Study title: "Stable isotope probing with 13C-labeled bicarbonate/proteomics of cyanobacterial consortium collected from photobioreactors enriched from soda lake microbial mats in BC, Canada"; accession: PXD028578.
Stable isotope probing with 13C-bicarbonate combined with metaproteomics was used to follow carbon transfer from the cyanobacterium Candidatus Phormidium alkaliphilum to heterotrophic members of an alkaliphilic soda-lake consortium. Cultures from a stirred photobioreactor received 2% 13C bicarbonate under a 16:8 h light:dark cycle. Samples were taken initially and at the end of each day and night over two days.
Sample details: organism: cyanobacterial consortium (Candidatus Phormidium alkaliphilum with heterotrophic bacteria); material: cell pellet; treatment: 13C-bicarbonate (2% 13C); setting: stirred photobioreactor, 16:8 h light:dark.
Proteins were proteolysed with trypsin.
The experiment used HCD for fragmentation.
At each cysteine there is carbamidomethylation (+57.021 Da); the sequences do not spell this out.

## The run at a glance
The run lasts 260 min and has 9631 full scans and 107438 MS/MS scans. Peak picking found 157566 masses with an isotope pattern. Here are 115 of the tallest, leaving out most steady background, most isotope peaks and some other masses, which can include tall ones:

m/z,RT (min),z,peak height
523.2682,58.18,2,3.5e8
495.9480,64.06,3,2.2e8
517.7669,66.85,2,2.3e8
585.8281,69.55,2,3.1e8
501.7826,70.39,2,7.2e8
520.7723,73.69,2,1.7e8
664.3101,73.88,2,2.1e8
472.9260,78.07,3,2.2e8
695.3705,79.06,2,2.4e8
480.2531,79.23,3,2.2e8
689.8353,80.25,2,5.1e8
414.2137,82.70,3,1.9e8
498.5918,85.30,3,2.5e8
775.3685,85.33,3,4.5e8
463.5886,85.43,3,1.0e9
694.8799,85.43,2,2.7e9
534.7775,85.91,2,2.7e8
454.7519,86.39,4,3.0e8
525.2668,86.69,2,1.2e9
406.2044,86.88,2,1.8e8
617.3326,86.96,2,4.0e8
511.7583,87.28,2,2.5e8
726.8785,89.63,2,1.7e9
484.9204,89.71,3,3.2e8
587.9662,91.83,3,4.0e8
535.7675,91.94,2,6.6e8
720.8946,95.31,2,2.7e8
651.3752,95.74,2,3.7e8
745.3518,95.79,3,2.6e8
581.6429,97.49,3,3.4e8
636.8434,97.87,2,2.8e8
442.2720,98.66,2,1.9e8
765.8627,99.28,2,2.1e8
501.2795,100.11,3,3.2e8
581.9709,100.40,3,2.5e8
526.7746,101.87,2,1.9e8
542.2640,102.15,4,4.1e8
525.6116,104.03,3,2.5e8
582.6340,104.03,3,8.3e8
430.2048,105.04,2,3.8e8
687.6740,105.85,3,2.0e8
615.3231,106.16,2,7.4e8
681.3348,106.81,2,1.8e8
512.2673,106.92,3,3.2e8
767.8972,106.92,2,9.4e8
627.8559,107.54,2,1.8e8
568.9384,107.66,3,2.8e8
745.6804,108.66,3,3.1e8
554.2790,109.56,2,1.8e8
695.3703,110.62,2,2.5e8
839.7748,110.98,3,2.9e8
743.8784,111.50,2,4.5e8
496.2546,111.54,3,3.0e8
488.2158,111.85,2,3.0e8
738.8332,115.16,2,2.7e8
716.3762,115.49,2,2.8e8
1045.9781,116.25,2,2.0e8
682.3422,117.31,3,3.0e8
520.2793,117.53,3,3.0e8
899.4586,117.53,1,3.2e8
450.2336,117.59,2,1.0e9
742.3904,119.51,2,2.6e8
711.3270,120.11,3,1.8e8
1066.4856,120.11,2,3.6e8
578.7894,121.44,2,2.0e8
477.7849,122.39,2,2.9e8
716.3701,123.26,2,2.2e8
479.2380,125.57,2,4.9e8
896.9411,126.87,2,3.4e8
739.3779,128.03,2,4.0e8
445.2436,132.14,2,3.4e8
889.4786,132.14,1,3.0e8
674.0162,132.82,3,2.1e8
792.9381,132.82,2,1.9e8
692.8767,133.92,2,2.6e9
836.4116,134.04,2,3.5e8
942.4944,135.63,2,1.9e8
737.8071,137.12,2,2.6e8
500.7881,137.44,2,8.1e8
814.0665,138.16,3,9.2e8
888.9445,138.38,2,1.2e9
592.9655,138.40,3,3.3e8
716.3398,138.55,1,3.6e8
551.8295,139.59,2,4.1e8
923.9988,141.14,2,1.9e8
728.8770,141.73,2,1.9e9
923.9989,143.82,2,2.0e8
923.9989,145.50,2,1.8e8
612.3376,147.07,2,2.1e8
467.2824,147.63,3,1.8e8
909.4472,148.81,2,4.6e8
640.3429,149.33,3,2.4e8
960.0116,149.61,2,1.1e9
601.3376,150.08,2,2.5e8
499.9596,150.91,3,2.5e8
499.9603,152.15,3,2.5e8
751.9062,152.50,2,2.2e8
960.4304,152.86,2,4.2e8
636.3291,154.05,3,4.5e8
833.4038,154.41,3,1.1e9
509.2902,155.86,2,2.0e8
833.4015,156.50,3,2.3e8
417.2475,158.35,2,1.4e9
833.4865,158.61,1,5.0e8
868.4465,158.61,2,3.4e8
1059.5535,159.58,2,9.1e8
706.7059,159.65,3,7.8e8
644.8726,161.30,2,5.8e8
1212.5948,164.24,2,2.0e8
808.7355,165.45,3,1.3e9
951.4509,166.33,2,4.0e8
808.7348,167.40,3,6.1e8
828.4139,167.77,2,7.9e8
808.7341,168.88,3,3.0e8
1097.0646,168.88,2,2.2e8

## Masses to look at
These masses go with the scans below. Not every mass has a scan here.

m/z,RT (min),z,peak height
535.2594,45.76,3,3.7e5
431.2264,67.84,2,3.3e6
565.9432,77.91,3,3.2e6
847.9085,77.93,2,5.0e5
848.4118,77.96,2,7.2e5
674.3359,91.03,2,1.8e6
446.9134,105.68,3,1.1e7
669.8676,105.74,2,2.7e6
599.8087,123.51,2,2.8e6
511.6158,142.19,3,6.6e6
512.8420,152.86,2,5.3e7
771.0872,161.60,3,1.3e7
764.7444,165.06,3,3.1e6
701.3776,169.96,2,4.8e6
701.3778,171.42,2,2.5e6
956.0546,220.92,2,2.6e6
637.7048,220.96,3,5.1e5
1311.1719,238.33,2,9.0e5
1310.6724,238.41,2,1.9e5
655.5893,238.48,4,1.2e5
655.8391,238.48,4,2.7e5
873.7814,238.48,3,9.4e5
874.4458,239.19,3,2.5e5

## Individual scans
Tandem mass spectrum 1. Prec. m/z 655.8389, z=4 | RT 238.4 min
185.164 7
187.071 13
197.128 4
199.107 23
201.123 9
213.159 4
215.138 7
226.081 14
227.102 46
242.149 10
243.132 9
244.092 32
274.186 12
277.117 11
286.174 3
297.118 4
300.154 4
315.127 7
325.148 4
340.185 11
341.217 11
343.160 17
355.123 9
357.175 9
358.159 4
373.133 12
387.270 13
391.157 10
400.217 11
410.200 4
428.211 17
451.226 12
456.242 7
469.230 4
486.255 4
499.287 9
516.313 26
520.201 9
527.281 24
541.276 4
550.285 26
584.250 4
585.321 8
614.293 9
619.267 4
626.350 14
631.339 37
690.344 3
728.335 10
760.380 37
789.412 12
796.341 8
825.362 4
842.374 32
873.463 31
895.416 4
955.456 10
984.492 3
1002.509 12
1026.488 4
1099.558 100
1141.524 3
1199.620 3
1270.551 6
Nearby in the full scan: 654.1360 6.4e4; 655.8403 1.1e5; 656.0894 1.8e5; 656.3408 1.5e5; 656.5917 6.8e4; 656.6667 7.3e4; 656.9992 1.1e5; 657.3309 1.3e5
Assignment: ADAGLVVYLFENEVPEIEDEIVR at M+1
Reliability: fairly confident
Could also be: none in contention
Marked peaks: 185.164 -> int. LV-CO | 187.071 -> b2 | 197.128 -> int. VP | 199.107 -> int. PE-CO | 213.159 -> int. LV | 215.138 -> int. EI-CO | 226.081 -> int. EN-H2O | 227.102 -> int. PE | 242.149 -> int. AGL | 243.132 -> int. EI | 244.092 -> int. EN | 274.186 -> y2 | 277.117 -> int. FE | 297.118 -> b4-H2O | 315.127 -> b4 | 325.148 -> int. NEV-H2O | 340.185 -> int. PEI | 341.217 -> int. AGLV | 343.160 -> int. NEV | 355.123 -> int. ENE-H2O | 357.175 -> int. DAGL | 358.159 -> int. IED | 373.133 -> int. ENE | 387.270 -> y3 | 391.157 -> int. FEN | 400.217 -> a5 | 410.200 -> b5-H2O | 428.211 -> b5 | 469.230 -> int. PEIE | 499.287 -> y4-NH3 | 516.313 -> y4 | 520.201 -> int. FENE | 527.281 -> b6 | 541.276 -> y9-H2O^2+ | 550.285 -> y9^2+ | 584.250 -> int. PEIED | 626.350 -> b7 | 631.339 -> y5 | 760.380 -> y6 | 789.412 -> b8 | 873.463 -> y7 | 984.492 -> y8-H2O | 1002.509 -> y8 | 1099.558 -> y9

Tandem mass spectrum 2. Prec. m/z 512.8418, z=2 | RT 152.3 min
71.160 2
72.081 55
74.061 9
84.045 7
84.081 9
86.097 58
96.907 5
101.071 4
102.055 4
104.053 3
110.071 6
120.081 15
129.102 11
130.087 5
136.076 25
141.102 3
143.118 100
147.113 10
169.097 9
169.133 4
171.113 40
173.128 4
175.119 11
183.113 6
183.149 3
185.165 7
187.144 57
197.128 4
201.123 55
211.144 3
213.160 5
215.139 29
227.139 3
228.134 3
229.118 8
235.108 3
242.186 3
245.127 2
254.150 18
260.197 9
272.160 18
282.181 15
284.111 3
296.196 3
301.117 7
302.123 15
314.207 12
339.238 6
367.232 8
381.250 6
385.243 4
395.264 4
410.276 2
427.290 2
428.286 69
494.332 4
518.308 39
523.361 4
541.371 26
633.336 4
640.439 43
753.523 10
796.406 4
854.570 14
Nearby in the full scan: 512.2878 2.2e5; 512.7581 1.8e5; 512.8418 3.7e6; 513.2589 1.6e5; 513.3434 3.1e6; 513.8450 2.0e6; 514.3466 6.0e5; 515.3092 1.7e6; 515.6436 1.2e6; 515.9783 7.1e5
Assignment: SLLAVAPLLK
Reliability: confident
Could also be: none in contention
Marked peaks: 72.081 -> imm. V | 84.081 -> imm. K-NH3 | 86.097 -> imm. L/I | 129.102 -> y1-H2O | 130.087 -> y1-NH3 | 147.113 -> y1 | 173.128 -> a2 | 183.113 -> b2-H2O | 201.123 -> b2 | 242.186 -> y2-H2O | 260.197 -> y2 | 282.181 -> int. APL | 296.196 -> b3-H2O | 314.207 -> b3 | 367.232 -> b4-H2O | 381.250 -> int. VAPL | 385.243 -> b4 | 395.264 -> int. APLL | 541.371 -> y5 | 640.439 -> y6

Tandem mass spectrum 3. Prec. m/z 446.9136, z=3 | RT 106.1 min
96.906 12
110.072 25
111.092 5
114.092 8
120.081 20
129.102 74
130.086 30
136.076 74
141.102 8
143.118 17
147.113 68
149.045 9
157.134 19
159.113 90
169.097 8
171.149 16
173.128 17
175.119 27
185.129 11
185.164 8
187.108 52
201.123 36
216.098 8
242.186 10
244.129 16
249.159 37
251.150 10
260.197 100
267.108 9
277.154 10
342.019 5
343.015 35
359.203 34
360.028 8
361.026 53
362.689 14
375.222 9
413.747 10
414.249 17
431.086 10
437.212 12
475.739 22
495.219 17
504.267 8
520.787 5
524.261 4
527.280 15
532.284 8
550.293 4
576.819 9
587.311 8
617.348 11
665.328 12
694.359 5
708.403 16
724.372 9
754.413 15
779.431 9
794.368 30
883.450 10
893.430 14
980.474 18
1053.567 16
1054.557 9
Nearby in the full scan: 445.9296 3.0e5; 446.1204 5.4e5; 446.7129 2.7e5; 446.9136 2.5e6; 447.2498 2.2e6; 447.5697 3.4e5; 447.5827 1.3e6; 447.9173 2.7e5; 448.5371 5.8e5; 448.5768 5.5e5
Assignment: VSVGLEHIEDIK
Reliability: confident
Could also be: none in contention
Marked peaks: 110.072 -> imm. H | 129.102 -> y1-H2O | 130.086 -> y1-NH3 | 147.113 -> y1 | 159.113 -> a2 | 169.097 -> b2-H2O | 187.108 -> b2 | 242.186 -> y2-H2O | 244.129 -> int. SVG | 260.197 -> y2 | 375.222 -> y3 | 437.212 -> int. GLEH | 495.219 -> int. HIED | 504.267 -> y4 | 527.280 -> y9^2+ | 576.819 -> y10^2+ | 617.348 -> y5 | 754.413 -> y6 | 883.450 -> y7 | 1053.567 -> y9

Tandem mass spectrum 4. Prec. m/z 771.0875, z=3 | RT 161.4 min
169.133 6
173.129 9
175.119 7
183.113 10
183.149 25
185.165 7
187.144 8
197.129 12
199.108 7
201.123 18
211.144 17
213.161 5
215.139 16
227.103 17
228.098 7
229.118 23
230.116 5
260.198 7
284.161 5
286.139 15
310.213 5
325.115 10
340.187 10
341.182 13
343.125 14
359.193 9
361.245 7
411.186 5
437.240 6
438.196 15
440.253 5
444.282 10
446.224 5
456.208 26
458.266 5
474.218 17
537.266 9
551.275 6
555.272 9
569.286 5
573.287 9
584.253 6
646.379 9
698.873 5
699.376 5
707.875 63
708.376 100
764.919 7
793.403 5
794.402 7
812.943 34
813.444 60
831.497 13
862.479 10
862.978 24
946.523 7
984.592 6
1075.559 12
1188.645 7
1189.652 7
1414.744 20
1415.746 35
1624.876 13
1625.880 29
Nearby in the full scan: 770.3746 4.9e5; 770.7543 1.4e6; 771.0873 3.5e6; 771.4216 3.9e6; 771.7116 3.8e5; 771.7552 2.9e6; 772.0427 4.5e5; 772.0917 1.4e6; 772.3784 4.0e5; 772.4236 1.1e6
Assignment: none found

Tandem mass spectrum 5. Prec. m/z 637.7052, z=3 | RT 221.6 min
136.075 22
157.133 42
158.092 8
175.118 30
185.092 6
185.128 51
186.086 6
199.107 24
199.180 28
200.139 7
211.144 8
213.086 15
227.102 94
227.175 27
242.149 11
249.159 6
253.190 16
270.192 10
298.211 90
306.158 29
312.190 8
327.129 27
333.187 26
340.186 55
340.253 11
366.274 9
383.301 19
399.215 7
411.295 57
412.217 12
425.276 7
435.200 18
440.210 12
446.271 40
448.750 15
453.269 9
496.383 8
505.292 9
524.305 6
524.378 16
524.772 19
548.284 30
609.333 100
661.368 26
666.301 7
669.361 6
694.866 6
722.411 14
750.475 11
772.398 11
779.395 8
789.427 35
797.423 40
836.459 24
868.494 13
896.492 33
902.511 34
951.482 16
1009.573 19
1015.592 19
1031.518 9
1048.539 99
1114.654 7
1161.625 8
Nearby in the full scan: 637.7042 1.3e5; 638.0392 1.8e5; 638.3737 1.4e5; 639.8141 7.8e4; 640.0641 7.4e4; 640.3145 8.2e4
Assignment: ALLILPELPDNIYLSAR
Reliability: confident
Could also be: none in contention
Marked peaks: 136.075 -> imm. Y | 157.133 -> a2 | 158.092 -> y1-NH3 | 175.118 -> y1 | 185.092 -> int. PD-CO | 185.128 -> b2 | 199.107 -> int. PE-CO | 199.180 -> int. LL-CO | 211.144 -> int. LP | 213.086 -> int. PD | 227.102 -> int. PE | 227.175 -> int. LL | 298.211 -> b3 | 327.129 -> int. PDN | 333.187 -> y3 | 340.186 -> int. LPE | 383.301 -> a4 | 411.295 -> b4 | 440.210 -> int. LPDN | 446.271 -> y4 | 453.269 -> int. ILPE | 496.383 -> a5 | 524.378 -> b5 | 524.772 -> y9^2+ | 609.333 -> y5 | 722.411 -> y6 | 750.475 -> b7 | 836.459 -> y7 | 951.482 -> y8 | 1031.518 -> y9-NH3 | 1048.539 -> y9 | 1161.625 -> y10
Looks chimeric with: RLPGSTGQVLLQLLEMR (3+), giving 270.192 -> b2 | 306.158 -> y2 | 435.200 -> y3 | 548.284 -> y4 | 661.368 -> y5 | 669.361 -> b7 | 789.427 -> y6 | 797.423 -> b8 | 896.492 -> b9 | 902.511 -> y7 | 1009.573 -> b10 | 1015.592 -> y8 | 1114.654 -> y9

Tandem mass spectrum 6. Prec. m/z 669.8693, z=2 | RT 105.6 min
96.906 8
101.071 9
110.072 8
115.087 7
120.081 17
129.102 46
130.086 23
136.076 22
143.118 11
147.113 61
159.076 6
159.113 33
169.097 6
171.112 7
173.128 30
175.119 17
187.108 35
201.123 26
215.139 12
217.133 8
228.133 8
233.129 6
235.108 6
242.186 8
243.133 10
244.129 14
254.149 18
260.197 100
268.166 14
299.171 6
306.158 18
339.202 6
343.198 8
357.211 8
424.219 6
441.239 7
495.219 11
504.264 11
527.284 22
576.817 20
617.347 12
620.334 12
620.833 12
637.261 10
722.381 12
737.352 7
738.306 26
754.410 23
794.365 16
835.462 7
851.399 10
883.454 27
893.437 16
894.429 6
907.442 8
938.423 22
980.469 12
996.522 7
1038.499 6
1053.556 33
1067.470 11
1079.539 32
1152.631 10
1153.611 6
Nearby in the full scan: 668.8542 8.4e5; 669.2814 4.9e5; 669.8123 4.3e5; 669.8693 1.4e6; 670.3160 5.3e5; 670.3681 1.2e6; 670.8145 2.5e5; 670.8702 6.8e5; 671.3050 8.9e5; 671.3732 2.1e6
Same neutral mass as scan 3, at another charge and at about the same time. The peaks in common include scan 3's y2, y4, y5, y6, y7, y9, y9^2+ and y10^2+.
Assignment: VSVGLEHIEDIK
Reliability: confident
Could also be: none in contention
Marked peaks: 110.072 -> imm. H | 129.102 -> y1-H2O | 130.086 -> y1-NH3 | 143.118 -> int. GL-CO | 147.113 -> y1 | 159.113 -> a2 | 169.097 -> b2-H2O | 171.112 -> int. GL | 187.108 -> b2 | 215.139 -> int. LE-CO | 242.186 -> y2-H2O | 243.133 -> int. LE | 244.129 -> int. SVG | 260.197 -> y2 | 268.166 -> b3-H2O | 343.198 -> b4 | 357.211 -> y3-H2O | 495.219 -> int. HIED | 504.264 -> y4 | 527.284 -> y9^2+ | 576.817 -> y10^2+ | 617.347 -> y5 | 620.334 -> y11^2+ | 620.833 -> y11^2+ M+1 | 722.381 -> b7 | 754.410 -> y6 | 835.462 -> b8 | 883.454 -> y7 | 1053.556 -> y9 | 1079.539 -> b10 | 1152.631 -> y10

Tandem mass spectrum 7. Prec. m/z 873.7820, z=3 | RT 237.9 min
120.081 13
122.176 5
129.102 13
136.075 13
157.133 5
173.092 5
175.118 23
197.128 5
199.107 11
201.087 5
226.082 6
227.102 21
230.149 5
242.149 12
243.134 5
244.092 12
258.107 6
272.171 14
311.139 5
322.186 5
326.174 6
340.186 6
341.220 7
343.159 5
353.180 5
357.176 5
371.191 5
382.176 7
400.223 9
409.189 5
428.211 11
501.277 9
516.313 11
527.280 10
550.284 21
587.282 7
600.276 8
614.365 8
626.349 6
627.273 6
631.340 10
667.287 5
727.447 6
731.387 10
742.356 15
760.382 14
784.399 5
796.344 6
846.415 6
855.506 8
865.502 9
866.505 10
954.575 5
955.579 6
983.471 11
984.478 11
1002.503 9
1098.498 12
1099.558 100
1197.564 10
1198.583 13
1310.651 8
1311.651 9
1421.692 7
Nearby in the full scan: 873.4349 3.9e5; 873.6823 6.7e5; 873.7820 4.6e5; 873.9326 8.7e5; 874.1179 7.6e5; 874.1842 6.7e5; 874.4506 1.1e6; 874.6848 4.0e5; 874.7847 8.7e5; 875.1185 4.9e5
Assignment: ADAGLVVYLFENEVPEIEDEIVR
Reliability: confident
Could also be: none in contention
Marked peaks: 120.081 -> imm. F | 136.075 -> imm. Y | 175.118 -> y1 | 197.128 -> int. VP | 199.107 -> int. PE-CO | 226.082 -> int. EN-H2O | 227.102 -> int. PE | 242.149 -> int. AGL | 243.134 -> int. EI | 244.092 -> int. EN | 258.107 -> b3 | 340.186 -> int. PEI | 341.220 -> int. AGLV | 343.159 -> int. NEV | 357.176 -> int. DAGL | 428.211 -> b5 | 516.313 -> y4 | 527.280 -> b6 | 550.284 -> y9^2+ | 626.349 -> b7 | 631.340 -> y5 | 760.382 -> y6 | 1002.503 -> y8 | 1099.558 -> y9 | 1310.651 -> y11-NH3 | 1311.651 -> y11-NH3 M+1 | 1421.692 -> b13

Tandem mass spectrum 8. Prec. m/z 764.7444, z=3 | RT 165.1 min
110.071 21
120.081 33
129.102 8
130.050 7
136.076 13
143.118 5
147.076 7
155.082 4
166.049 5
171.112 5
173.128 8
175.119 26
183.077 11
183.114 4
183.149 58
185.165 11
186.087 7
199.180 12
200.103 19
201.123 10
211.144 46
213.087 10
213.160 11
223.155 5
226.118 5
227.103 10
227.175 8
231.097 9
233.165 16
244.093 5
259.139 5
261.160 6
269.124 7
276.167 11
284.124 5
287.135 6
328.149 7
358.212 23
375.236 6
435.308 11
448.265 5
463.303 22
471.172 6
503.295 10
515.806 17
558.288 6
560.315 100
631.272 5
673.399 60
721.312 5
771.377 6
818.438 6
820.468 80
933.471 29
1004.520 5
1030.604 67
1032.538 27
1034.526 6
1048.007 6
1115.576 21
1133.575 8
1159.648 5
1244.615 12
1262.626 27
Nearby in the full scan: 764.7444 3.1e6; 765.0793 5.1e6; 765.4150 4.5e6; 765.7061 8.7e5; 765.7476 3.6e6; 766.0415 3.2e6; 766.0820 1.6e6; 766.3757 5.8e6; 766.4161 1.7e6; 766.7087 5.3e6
Assignment: VLLHPEEDVTEPLFIGQVTR
Reliability: confident
Could also be: none in contention
Marked peaks: 110.071 -> imm. H | 120.081 -> imm. F | 143.118 -> int. IG-CO | 171.112 -> int. IG | 173.128 -> int. VT-CO | 175.119 -> y1 | 183.114 -> int. VT-H2O | 183.149 -> int. PL-CO | 185.165 -> a2 | 186.087 -> int. GQ | 199.180 -> int. LL-CO | 201.123 -> int. VT | 211.144 -> int. PL | 213.087 -> int. TE-H2O | 213.160 -> b2 | 227.103 -> int. PE | 227.175 -> int. LL | 231.097 -> int. TE | 233.165 -> int. LF-CO | 259.139 -> y2-NH3 | 261.160 -> int. LF | 276.167 -> y2 | 328.149 -> int. TEP | 358.212 -> y3-NH3 | 375.236 -> y3 | 435.308 -> a4 | 463.303 -> b4 | 471.172 -> int. PEED | 503.295 -> y4 | 515.806 -> y9^2+ | 558.288 -> b10-H2O^2+ | 560.315 -> y5 | 673.399 -> y6 | 818.438 -> b7 | 820.468 -> y7 | 933.471 -> b8 | 1030.604 -> y9 | 1032.538 -> b9 | 1115.576 -> b10-H2O | 1133.575 -> b10 | 1159.648 -> y10 | 1244.615 -> b11-H2O | 1262.626 -> b11

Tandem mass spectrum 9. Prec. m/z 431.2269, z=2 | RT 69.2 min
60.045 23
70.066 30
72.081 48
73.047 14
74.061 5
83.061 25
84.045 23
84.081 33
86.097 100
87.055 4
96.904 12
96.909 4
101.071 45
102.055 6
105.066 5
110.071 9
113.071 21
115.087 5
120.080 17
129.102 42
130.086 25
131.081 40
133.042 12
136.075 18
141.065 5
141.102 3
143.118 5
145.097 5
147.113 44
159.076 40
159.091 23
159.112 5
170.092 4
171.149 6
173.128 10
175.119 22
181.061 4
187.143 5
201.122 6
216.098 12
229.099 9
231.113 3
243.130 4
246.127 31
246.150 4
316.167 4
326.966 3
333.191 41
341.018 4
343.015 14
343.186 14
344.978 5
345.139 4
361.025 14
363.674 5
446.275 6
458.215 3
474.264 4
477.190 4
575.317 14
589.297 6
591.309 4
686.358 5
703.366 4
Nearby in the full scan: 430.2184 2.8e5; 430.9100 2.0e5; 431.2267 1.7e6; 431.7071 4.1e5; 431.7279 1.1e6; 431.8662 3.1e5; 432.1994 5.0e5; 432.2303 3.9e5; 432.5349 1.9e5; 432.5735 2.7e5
Assignment: ASQELWK
Reliability: confident
Could also be: none in contention
Marked peaks: 60.045 -> imm. S | 84.045 -> imm. E-H2O | 84.081 -> imm. K-NH3 | 86.097 -> imm. L/I | 101.071 -> imm. Q | 102.055 -> imm. E | 129.102 -> y1-H2O | 130.086 -> y1-NH3 | 131.081 -> a2 | 141.065 -> b2-H2O | 147.113 -> y1 | 159.076 -> b2 | 159.091 -> imm. W | 316.167 -> y2-NH3 | 333.191 -> y2 | 343.186 -> y5-H2O^2+ | 345.139 -> int. SQE | 446.275 -> y3 | 575.317 -> y4

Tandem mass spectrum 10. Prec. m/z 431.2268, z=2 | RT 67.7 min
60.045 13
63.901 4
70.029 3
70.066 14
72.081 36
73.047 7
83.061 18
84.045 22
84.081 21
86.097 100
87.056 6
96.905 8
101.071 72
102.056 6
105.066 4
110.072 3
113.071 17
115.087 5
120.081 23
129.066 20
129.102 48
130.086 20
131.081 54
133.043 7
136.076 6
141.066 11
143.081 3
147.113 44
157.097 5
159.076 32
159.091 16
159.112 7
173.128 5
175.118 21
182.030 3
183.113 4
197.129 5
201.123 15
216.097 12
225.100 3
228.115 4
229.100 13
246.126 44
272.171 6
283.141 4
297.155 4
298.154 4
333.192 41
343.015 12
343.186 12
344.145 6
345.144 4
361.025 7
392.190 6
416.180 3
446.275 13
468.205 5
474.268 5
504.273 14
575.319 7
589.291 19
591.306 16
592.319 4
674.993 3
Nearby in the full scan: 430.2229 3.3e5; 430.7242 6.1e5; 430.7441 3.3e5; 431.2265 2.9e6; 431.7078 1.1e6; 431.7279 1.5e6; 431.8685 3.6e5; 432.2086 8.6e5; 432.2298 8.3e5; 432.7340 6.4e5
The same precursor as scan 9, but 2 min earlier. The peaks in common include scan 9's b2, y1, y2, y3 and y4.
Assignment: ASQELWK
Reliability: confident
Could also be: none in contention
Marked peaks: 60.045 -> imm. S | 84.045 -> imm. E-H2O | 84.081 -> imm. K-NH3 | 86.097 -> imm. L/I | 101.071 -> imm. Q | 102.056 -> imm. E | 129.102 -> y1-H2O | 130.086 -> y1-NH3 | 131.081 -> a2 | 141.066 -> b2-H2O | 147.113 -> y1 | 159.076 -> b2 | 159.091 -> imm. W | 333.192 -> y2 | 343.186 -> y5-H2O^2+ | 416.180 -> b4 | 446.275 -> y3 | 575.319 -> y4

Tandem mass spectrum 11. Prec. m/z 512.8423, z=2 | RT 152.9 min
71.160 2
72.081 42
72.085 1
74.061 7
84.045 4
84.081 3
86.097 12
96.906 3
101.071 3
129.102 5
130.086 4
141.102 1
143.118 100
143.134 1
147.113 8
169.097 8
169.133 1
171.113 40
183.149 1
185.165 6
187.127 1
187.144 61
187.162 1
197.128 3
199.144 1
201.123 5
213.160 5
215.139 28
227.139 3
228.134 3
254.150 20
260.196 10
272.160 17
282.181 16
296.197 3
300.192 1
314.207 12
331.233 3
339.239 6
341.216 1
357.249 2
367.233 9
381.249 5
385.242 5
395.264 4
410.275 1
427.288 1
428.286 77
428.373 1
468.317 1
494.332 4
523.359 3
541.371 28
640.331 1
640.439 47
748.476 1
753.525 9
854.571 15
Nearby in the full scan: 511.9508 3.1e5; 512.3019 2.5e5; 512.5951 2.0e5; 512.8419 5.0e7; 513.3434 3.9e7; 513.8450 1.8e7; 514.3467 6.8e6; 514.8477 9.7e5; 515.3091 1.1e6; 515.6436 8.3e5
Same precursor as scan 2. Shared peaks include that scan's b2, b3, b4, y1, y2, y5 and y6.
Assignment: SLLAVAPLLK
Reliability: confident
Could also be: none in contention
Marked peaks: 72.081 -> imm. V | 84.081 -> imm. K-NH3 | 86.097 -> imm. L/I | 129.102 -> y1-H2O | 130.086 -> y1-NH3 | 147.113 -> y1 | 201.123 -> b2 | 260.196 -> y2 | 282.181 -> int. APL | 296.197 -> b3-H2O | 314.207 -> b3 | 357.249 -> a4 | 367.233 -> b4-H2O | 381.249 -> int. VAPL | 385.242 -> b4 | 395.264 -> int. APLL | 541.371 -> y5 | 640.439 -> y6

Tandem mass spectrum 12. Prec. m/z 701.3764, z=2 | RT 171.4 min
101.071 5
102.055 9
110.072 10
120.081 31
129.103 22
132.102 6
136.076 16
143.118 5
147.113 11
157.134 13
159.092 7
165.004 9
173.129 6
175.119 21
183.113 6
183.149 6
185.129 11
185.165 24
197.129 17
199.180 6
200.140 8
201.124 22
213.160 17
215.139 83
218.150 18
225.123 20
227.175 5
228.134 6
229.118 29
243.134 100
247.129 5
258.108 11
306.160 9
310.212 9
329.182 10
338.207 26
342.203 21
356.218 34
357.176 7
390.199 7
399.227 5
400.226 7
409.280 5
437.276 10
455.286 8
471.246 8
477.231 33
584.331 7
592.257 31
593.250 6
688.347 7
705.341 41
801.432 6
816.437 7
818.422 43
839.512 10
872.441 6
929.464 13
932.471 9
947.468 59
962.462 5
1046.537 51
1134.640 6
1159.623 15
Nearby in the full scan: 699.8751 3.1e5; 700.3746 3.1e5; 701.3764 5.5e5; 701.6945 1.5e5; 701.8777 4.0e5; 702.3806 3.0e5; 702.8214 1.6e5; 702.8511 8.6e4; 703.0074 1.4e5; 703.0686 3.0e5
Assignment: QGDLALSLEDALR at M+1
Reliability: doubtful
Could also be: none in contention
Marked peaks: 101.071 -> a1 | 102.055 -> imm. E | 175.119 -> y1

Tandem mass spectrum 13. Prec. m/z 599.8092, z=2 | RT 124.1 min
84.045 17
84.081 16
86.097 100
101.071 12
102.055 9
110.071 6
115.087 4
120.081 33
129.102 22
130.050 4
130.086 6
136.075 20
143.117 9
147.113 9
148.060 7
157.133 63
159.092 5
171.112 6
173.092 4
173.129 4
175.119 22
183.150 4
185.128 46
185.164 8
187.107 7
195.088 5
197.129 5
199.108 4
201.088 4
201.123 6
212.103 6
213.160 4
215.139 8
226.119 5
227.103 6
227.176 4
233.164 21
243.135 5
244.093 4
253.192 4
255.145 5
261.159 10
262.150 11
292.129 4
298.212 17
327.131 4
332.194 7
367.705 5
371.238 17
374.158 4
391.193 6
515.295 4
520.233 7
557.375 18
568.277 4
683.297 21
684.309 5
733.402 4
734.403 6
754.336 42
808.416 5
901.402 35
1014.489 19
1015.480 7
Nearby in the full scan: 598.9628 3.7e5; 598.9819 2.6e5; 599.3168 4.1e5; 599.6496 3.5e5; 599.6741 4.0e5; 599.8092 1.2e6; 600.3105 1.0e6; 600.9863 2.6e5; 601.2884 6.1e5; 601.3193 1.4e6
Assignment: AILFAYEESR
Reliability: confident
Could also be: none in contention
Marked peaks: 84.045 -> imm. E-H2O | 86.097 -> imm. L/I | 102.055 -> imm. E | 120.081 -> imm. F | 136.075 -> imm. Y | 157.133 -> a2 | 175.119 -> y1 | 185.128 -> b2 | 227.176 -> int. IL | 233.164 -> int. LF-CO | 261.159 -> int. LF | 262.150 -> y2 | 298.212 -> b3 | 332.194 -> int. LFA | 391.193 -> y3 | 520.233 -> y4 | 683.297 -> y5 | 754.336 -> y6 | 808.416 -> b7 | 901.402 -> y7 | 1014.489 -> y8

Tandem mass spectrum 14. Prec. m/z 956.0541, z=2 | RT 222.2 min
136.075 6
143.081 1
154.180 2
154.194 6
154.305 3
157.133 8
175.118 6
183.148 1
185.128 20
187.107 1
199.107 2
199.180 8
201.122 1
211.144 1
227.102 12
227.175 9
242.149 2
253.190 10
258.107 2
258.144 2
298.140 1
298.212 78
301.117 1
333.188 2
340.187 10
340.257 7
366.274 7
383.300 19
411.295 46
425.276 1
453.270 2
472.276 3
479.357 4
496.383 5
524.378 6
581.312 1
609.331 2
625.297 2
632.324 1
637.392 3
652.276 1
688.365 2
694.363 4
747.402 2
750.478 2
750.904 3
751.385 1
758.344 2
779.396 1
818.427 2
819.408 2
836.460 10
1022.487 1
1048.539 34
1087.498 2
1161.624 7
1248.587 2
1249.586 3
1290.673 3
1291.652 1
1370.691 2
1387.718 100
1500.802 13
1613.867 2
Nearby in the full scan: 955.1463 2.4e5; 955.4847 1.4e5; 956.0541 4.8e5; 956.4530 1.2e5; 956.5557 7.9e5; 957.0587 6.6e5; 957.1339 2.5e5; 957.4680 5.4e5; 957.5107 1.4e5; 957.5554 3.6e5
The same neutral mass as scan 5, in a different charge state. The peaks in common include scan 5's b5, b7, y1, y3, y5, y7, y9 and y10.
Assignment: ALLILPELPDNIYLSAR
Reliability: confident
Could also be: none in contention
Marked peaks: 136.075 -> imm. Y | 157.133 -> a2 | 175.118 -> y1 | 183.148 -> int. LP-CO | 185.128 -> b2 | 199.107 -> int. PE-CO | 199.180 -> int. LL-CO | 201.122 -> int. LS | 211.144 -> int. LP | 227.102 -> int. PE | 227.175 -> int. LL | 298.212 -> b3 | 333.188 -> y3 | 340.187 -> int. LPE | 340.257 -> int. LLI | 383.300 -> a4 | 411.295 -> b4 | 453.270 -> int. ILPE | 496.383 -> a5 | 524.378 -> b5 | 581.312 -> y10^2+ | 609.331 -> y5 | 694.363 -> y12^2+ | 750.478 -> b7 | 750.904 -> y13^2+ | 836.460 -> y7 | 1048.539 -> y9 | 1161.624 -> y10 | 1290.673 -> y11 | 1370.691 -> y12-NH3 | 1387.718 -> y12 | 1500.802 -> y13

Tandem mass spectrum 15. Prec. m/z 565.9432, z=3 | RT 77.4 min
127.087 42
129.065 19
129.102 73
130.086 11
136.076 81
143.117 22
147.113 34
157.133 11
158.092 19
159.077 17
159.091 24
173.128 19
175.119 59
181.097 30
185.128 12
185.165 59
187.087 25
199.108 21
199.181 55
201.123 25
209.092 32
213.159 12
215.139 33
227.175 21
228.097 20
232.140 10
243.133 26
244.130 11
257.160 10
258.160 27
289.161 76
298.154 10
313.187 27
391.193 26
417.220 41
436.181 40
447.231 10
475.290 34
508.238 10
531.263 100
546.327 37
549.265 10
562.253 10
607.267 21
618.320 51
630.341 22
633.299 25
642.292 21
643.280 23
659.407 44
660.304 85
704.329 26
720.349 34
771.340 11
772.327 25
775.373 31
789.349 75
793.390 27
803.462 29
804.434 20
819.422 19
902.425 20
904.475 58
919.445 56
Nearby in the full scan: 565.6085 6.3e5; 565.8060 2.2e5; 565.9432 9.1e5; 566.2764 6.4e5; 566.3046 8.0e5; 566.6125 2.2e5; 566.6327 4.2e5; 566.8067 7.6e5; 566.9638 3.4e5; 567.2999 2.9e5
Assignment: VWKDTYLEENQGGR at M+1
Reliability: confident
Could also be: none in contention
Marked peaks: 136.076 -> imm. Y | 158.092 -> y1-NH3 | 159.091 -> imm. W | 175.119 -> y1 | 232.140 -> y2 | 258.160 -> a2 | 289.161 -> y3 | 417.220 -> y4 | 508.238 -> int. KDTY | 531.263 -> y5 | 642.292 -> y6-H2O | 643.280 -> y6-NH3 | 660.304 -> y6 | 771.340 -> y7-H2O | 772.327 -> y7-NH3 | 775.373 -> b6-H2O | 789.349 -> y7 | 793.390 -> b6 | 902.425 -> y8

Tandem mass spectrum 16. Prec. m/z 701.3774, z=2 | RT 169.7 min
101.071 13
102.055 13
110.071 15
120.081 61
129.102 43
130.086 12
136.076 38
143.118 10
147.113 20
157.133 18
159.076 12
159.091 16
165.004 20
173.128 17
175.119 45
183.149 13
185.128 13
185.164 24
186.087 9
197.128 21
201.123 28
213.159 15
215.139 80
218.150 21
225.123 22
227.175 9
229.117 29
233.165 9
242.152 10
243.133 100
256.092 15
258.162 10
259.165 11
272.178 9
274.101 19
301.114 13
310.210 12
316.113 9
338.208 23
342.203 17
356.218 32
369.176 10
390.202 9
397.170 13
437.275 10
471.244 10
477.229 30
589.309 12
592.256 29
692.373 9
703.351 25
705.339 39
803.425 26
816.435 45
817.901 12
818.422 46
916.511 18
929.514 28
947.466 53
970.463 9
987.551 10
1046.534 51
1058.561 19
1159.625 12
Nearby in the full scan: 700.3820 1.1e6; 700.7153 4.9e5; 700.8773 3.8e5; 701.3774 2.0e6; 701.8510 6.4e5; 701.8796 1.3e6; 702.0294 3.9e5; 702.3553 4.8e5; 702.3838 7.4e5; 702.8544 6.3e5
Assignment: QGDLALSLEDALR at M+1
Reliability: leaning
Could also be: none in contention
Marked peaks: 101.071 -> a1 | 102.055 -> imm. E | 175.119 -> y1 | 186.087 -> b2 | 301.114 -> b3 | 397.170 -> b4-NH3 | 803.425 -> y7 | 916.511 -> y8 | 987.551 -> y9

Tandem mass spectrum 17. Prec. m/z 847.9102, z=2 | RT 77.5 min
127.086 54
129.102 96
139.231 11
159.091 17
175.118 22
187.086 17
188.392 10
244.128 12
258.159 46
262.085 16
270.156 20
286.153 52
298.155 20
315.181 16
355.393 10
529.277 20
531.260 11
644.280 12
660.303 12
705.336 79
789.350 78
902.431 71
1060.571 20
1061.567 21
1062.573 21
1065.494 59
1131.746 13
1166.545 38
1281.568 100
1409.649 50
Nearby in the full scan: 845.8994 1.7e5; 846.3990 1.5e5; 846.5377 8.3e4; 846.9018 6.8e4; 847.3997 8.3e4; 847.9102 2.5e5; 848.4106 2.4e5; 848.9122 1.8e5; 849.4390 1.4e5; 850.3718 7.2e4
Assignment: VWKDTYLEENQGGR
Reliability: confident
Could also be: none in contention
Marked peaks: 159.091 -> imm. W | 175.118 -> y1 | 244.128 -> int. KD | 258.159 -> a2 | 286.153 -> b2 | 315.181 -> int. WK | 529.277 -> b4 | 531.260 -> y5 | 660.303 -> y6 | 705.336 -> y12^2+ | 789.350 -> y7 | 902.431 -> y8 | 1065.494 -> y9 | 1166.545 -> y10 | 1281.568 -> y11 | 1409.649 -> y12

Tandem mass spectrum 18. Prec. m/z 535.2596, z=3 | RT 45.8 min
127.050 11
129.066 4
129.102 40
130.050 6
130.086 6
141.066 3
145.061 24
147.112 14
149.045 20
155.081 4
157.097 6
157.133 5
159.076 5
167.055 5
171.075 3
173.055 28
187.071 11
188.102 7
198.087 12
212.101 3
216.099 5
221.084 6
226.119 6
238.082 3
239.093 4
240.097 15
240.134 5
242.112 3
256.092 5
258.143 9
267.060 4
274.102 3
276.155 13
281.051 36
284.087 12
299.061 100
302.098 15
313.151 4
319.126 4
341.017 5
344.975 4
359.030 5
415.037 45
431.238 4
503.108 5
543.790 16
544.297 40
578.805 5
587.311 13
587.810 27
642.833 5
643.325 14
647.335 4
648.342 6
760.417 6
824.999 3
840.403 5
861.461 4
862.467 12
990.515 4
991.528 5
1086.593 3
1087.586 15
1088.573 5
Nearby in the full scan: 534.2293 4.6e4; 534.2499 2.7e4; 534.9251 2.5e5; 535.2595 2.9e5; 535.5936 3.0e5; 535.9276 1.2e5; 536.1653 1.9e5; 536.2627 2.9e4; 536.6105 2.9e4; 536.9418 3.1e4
Assignment: DGEQSPGATLNKEEK at M+1
Reliability: confident
Could also be: none in contention
Marked peaks: 129.102 -> y1-H2O | 130.086 -> y1-NH3 | 145.061 -> a2 | 147.112 -> y1 | 173.055 -> b2 | 226.119 -> int. PGA | 242.112 -> int. SPG | 258.143 -> y2-H2O | 274.102 -> a3 | 276.155 -> y2 | 284.087 -> b3-H2O | 302.098 -> b3 | 313.151 -> int. QSP | 431.238 -> y7^2+ | 543.790 -> y10^2+ | 544.297 -> y10^2+ M+1 | 587.311 -> y11^2+ | 587.810 -> y11^2+ M+1 | 642.833 -> y12-NH3^2+ | 647.335 -> y5 | 648.342 -> y5 M+1 | 760.417 -> y6 | 861.461 -> y7 | 862.467 -> y7 M+1

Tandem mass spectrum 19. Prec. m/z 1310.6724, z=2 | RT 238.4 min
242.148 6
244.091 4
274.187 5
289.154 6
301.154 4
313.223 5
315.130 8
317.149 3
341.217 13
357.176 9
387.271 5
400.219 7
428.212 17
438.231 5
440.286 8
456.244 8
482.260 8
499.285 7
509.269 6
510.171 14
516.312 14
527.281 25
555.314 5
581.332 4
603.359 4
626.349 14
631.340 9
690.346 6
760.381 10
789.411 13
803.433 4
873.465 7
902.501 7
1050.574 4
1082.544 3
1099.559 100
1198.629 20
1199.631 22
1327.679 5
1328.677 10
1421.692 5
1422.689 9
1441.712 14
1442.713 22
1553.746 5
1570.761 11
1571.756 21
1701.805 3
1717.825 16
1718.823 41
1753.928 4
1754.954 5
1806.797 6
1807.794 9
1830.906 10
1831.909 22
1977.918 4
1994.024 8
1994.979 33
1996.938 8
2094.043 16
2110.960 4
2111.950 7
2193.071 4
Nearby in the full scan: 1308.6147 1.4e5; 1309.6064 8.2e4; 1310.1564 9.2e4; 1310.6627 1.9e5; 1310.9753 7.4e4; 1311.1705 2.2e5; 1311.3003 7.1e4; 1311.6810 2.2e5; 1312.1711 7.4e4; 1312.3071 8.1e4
Assignment: ADAGLVVYLFENEVPEIEDEIVR at M+1
Reliability: leaning
Could also be: ADAGLVVYLFEN(+0.98)EVPEIEDEIVR (doubtful)
A deamidated peptide is hard to tell from a heavier isotope of the unmodified one.
Marked peaks (top candidate): 242.148 -> int. AGL | 244.091 -> int. EN | 274.187 -> y2 | 315.130 -> b4 | 341.217 -> int. AGLV | 357.176 -> int. DAGL | 387.271 -> y3 | 400.219 -> a5 | 428.212 -> b5 | 499.285 -> y4-NH3 | 509.269 -> b6-H2O | 516.312 -> y4 | 527.281 -> b6 | 626.349 -> b7 | 631.340 -> y5 | 760.381 -> y6 | 789.411 -> b8 | 873.465 -> y7 | 902.501 -> b9 | 1082.544 -> y9-NH3 | 1099.559 -> y9 | 1198.629 -> y10 | 1199.631 -> y10 M+1 | 1327.679 -> y11 | 1328.677 -> y11 M+1 | 1421.692 -> b13 | 1422.689 -> b13 M+1 | 1441.712 -> y12 | 1442.713 -> y12 M+1 | 1570.761 -> y13 | 1571.756 -> y13 M+1 | 1717.825 -> y14 | 1718.823 -> y14 M+1 | 1830.906 -> y15 | 1831.909 -> y15 M+1

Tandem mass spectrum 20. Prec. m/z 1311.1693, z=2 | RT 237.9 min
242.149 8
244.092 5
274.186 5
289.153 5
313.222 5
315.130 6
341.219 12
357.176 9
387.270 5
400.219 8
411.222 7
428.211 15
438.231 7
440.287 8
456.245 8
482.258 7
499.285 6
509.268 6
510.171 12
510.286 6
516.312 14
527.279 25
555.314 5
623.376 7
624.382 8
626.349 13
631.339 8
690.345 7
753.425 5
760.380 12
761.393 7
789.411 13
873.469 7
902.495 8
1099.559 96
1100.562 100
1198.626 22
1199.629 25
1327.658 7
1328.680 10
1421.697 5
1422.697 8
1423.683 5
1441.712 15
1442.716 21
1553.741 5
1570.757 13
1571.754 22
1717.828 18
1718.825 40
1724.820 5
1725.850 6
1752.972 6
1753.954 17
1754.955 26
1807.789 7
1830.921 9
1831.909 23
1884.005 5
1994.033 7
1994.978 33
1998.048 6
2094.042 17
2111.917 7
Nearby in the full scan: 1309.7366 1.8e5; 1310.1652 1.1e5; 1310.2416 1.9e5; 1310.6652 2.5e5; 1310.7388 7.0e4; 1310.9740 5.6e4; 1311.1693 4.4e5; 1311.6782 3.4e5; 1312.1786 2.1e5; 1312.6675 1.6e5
Assignment: ADAGLVVYLFENEVPEIEDEIVR at M+2
Reliability: fairly confident
Could also be: none in contention
Marked peaks: 242.149 -> int. AGL | 244.092 -> int. DAG | 274.186 -> y2 | 315.130 -> b4 | 341.219 -> int. AGLV | 357.176 -> int. DAGL | 387.270 -> y3 | 400.219 -> a5 | 428.211 -> b5 | 499.285 -> y4-NH3 | 509.268 -> b6-H2O | 516.312 -> y4 | 527.279 -> b6 | 626.349 -> b7 | 631.339 -> y5 | 760.380 -> y6 | 789.411 -> b8 | 873.469 -> y7 | 902.495 -> b9 | 1099.559 -> y9 | 1100.562 -> y9 M+1 | 1198.626 -> y10 | 1199.629 -> y10 M+1 | 1327.658 -> y11 | 1421.697 -> b13 | 1422.697 -> b13 M+1 | 1441.712 -> y12 | 1442.716 -> y12 M+1 | 1553.741 -> y13-NH3 | 1570.757 -> y13 | 1571.754 -> y13 M+1 | 1717.828 -> y14 | 1718.825 -> y14 M+1 | 1830.921 -> y15 | 1831.909 -> y15 M+1

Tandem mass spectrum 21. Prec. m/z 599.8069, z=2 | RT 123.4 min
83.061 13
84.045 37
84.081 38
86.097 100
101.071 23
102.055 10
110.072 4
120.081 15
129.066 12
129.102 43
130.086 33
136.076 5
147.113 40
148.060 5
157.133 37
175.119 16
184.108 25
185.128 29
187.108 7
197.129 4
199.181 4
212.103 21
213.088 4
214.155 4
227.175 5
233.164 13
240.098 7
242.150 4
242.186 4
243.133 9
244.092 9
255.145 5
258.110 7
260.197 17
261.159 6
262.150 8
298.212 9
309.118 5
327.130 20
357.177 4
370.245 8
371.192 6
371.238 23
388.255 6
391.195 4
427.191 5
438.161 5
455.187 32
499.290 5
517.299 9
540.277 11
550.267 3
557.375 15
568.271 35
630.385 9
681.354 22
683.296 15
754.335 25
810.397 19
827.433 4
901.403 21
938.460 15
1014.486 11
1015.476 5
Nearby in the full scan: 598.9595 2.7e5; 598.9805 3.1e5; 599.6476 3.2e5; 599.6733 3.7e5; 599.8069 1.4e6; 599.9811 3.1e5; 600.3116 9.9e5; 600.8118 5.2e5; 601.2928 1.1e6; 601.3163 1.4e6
Same precursor as scan 13. Recurring here: scan 13's b3, y1, y2, y3, y5, y6, y7 and y8.
Assignment: AILFAYEESR
Reliability: confident
Could also be: none in contention
Marked peaks: 84.045 -> imm. E-H2O | 86.097 -> imm. L/I | 102.055 -> imm. E | 120.081 -> imm. F | 136.076 -> imm. Y | 157.133 -> a2 | 175.119 -> y1 | 185.128 -> b2 | 262.150 -> y2 | 298.212 -> b3 | 391.195 -> y3 | 683.296 -> y5 | 754.335 -> y6 | 901.403 -> y7 | 1014.486 -> y8

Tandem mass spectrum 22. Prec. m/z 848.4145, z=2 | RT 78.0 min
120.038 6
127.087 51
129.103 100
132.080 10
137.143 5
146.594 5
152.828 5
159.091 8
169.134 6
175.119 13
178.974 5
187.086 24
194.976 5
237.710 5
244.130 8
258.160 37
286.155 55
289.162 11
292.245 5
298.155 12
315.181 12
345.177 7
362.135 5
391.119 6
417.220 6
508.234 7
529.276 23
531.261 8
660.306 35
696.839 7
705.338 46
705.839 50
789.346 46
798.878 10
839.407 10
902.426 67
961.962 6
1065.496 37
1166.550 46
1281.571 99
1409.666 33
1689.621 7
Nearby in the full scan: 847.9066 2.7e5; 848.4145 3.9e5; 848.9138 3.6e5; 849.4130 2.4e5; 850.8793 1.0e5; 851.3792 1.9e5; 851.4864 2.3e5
Assignment: VWKDTYLEENQGGR at M+1
Reliability: confident
Could also be: none in contention
Marked peaks: 159.091 -> imm. W | 175.119 -> y1 | 244.130 -> int. KD | 258.160 -> a2 | 286.155 -> b2 | 289.162 -> y3 | 315.181 -> int. WK | 345.177 -> int. KDT | 417.220 -> y4 | 529.276 -> b4 | 531.261 -> y5 | 660.306 -> y6 | 705.338 -> y12^2+ | 705.839 -> y12^2+ M+1 | 789.346 -> y7 | 902.426 -> y8 | 1065.496 -> y9 | 1166.550 -> y10 | 1281.571 -> y11 | 1409.666 -> y12

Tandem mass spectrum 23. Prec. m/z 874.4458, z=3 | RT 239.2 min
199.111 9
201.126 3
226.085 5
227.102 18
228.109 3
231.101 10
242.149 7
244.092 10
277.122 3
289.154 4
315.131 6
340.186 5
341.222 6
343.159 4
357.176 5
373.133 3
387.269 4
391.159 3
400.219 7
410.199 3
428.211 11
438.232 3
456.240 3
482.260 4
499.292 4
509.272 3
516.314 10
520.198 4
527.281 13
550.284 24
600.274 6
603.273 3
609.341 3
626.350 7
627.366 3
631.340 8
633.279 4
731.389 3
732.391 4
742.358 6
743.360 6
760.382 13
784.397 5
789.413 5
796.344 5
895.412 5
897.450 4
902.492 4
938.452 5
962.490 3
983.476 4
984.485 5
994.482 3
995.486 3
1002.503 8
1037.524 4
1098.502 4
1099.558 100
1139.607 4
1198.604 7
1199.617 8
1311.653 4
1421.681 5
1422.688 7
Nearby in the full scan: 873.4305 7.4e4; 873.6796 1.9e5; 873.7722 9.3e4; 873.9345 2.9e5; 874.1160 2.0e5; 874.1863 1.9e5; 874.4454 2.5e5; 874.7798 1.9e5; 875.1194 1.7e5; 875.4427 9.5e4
Assignment: ADAGLVVYLFENEVPEIEDEIVR at M+2
Reliability: fairly confident
Could also be: ADAGLVVYLFEN(+0.98)EVPEIEDEIVR at M+1 (doubtful)
A deamidated peptide is hard to tell from a heavier isotope of the unmodified one.
Marked peaks (top candidate): 227.102 -> int. PE | 242.149 -> int. AGL | 244.092 -> int. EN | 315.131 -> b4 | 340.186 -> int. PEI | 343.159 -> int. NEV | 357.176 -> int. DAGL | 373.133 -> int. ENE | 387.269 -> y3 | 391.159 -> int. FEN | 400.219 -> a5 | 410.199 -> b5-H2O | 428.211 -> b5 | 499.292 -> y4-NH3 | 509.272 -> b6-H2O | 516.314 -> y4 | 520.198 -> int. FENE | 527.281 -> b6 | 550.284 -> y9^2+ | 626.350 -> b7 | 631.340 -> y5 | 743.360 -> y6-NH3 | 760.382 -> y6 | 789.413 -> b8 | 902.492 -> b9 | 984.485 -> y8-H2O | 1002.503 -> y8 | 1099.558 -> y9 | 1421.681 -> b13 | 1422.688 -> b13 M+1

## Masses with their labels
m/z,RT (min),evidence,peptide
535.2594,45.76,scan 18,DGEQSPGATLNKEEK at M+1
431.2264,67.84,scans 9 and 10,ASQELWK
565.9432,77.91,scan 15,VWKDTYLEENQGGR at M+1
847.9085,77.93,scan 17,VWKDTYLEENQGGR
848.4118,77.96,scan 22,VWKDTYLEENQGGR at M+1
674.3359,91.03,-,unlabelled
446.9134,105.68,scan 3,VSVGLEHIEDIK
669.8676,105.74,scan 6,VSVGLEHIEDIK
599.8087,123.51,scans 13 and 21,AILFAYEESR
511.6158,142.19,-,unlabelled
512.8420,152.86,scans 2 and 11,SLLAVAPLLK
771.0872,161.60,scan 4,unlabelled
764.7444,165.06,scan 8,VLLHPEEDVTEPLFIGQVTR
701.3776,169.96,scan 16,QGDLALSLEDALR at M+1 (uncertain)
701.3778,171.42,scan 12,QGDLALSLEDALR at M+1 (only a guess)
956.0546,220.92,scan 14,ALLILPELPDNIYLSAR
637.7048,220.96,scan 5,ALLILPELPDNIYLSAR
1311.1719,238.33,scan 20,ADAGLVVYLFENEVPEIEDEIVR at M+2
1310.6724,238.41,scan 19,ADAGLVVYLFENEVPEIEDEIVR at M+1 (uncertain)
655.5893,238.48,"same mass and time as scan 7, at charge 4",ADAGLVVYLFENEVPEIEDEIVR
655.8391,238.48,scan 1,ADAGLVVYLFENEVPEIEDEIVR at M+1
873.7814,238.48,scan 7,ADAGLVVYLFENEVPEIEDEIVR
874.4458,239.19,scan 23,ADAGLVVYLFENEVPEIEDEIVR at M+2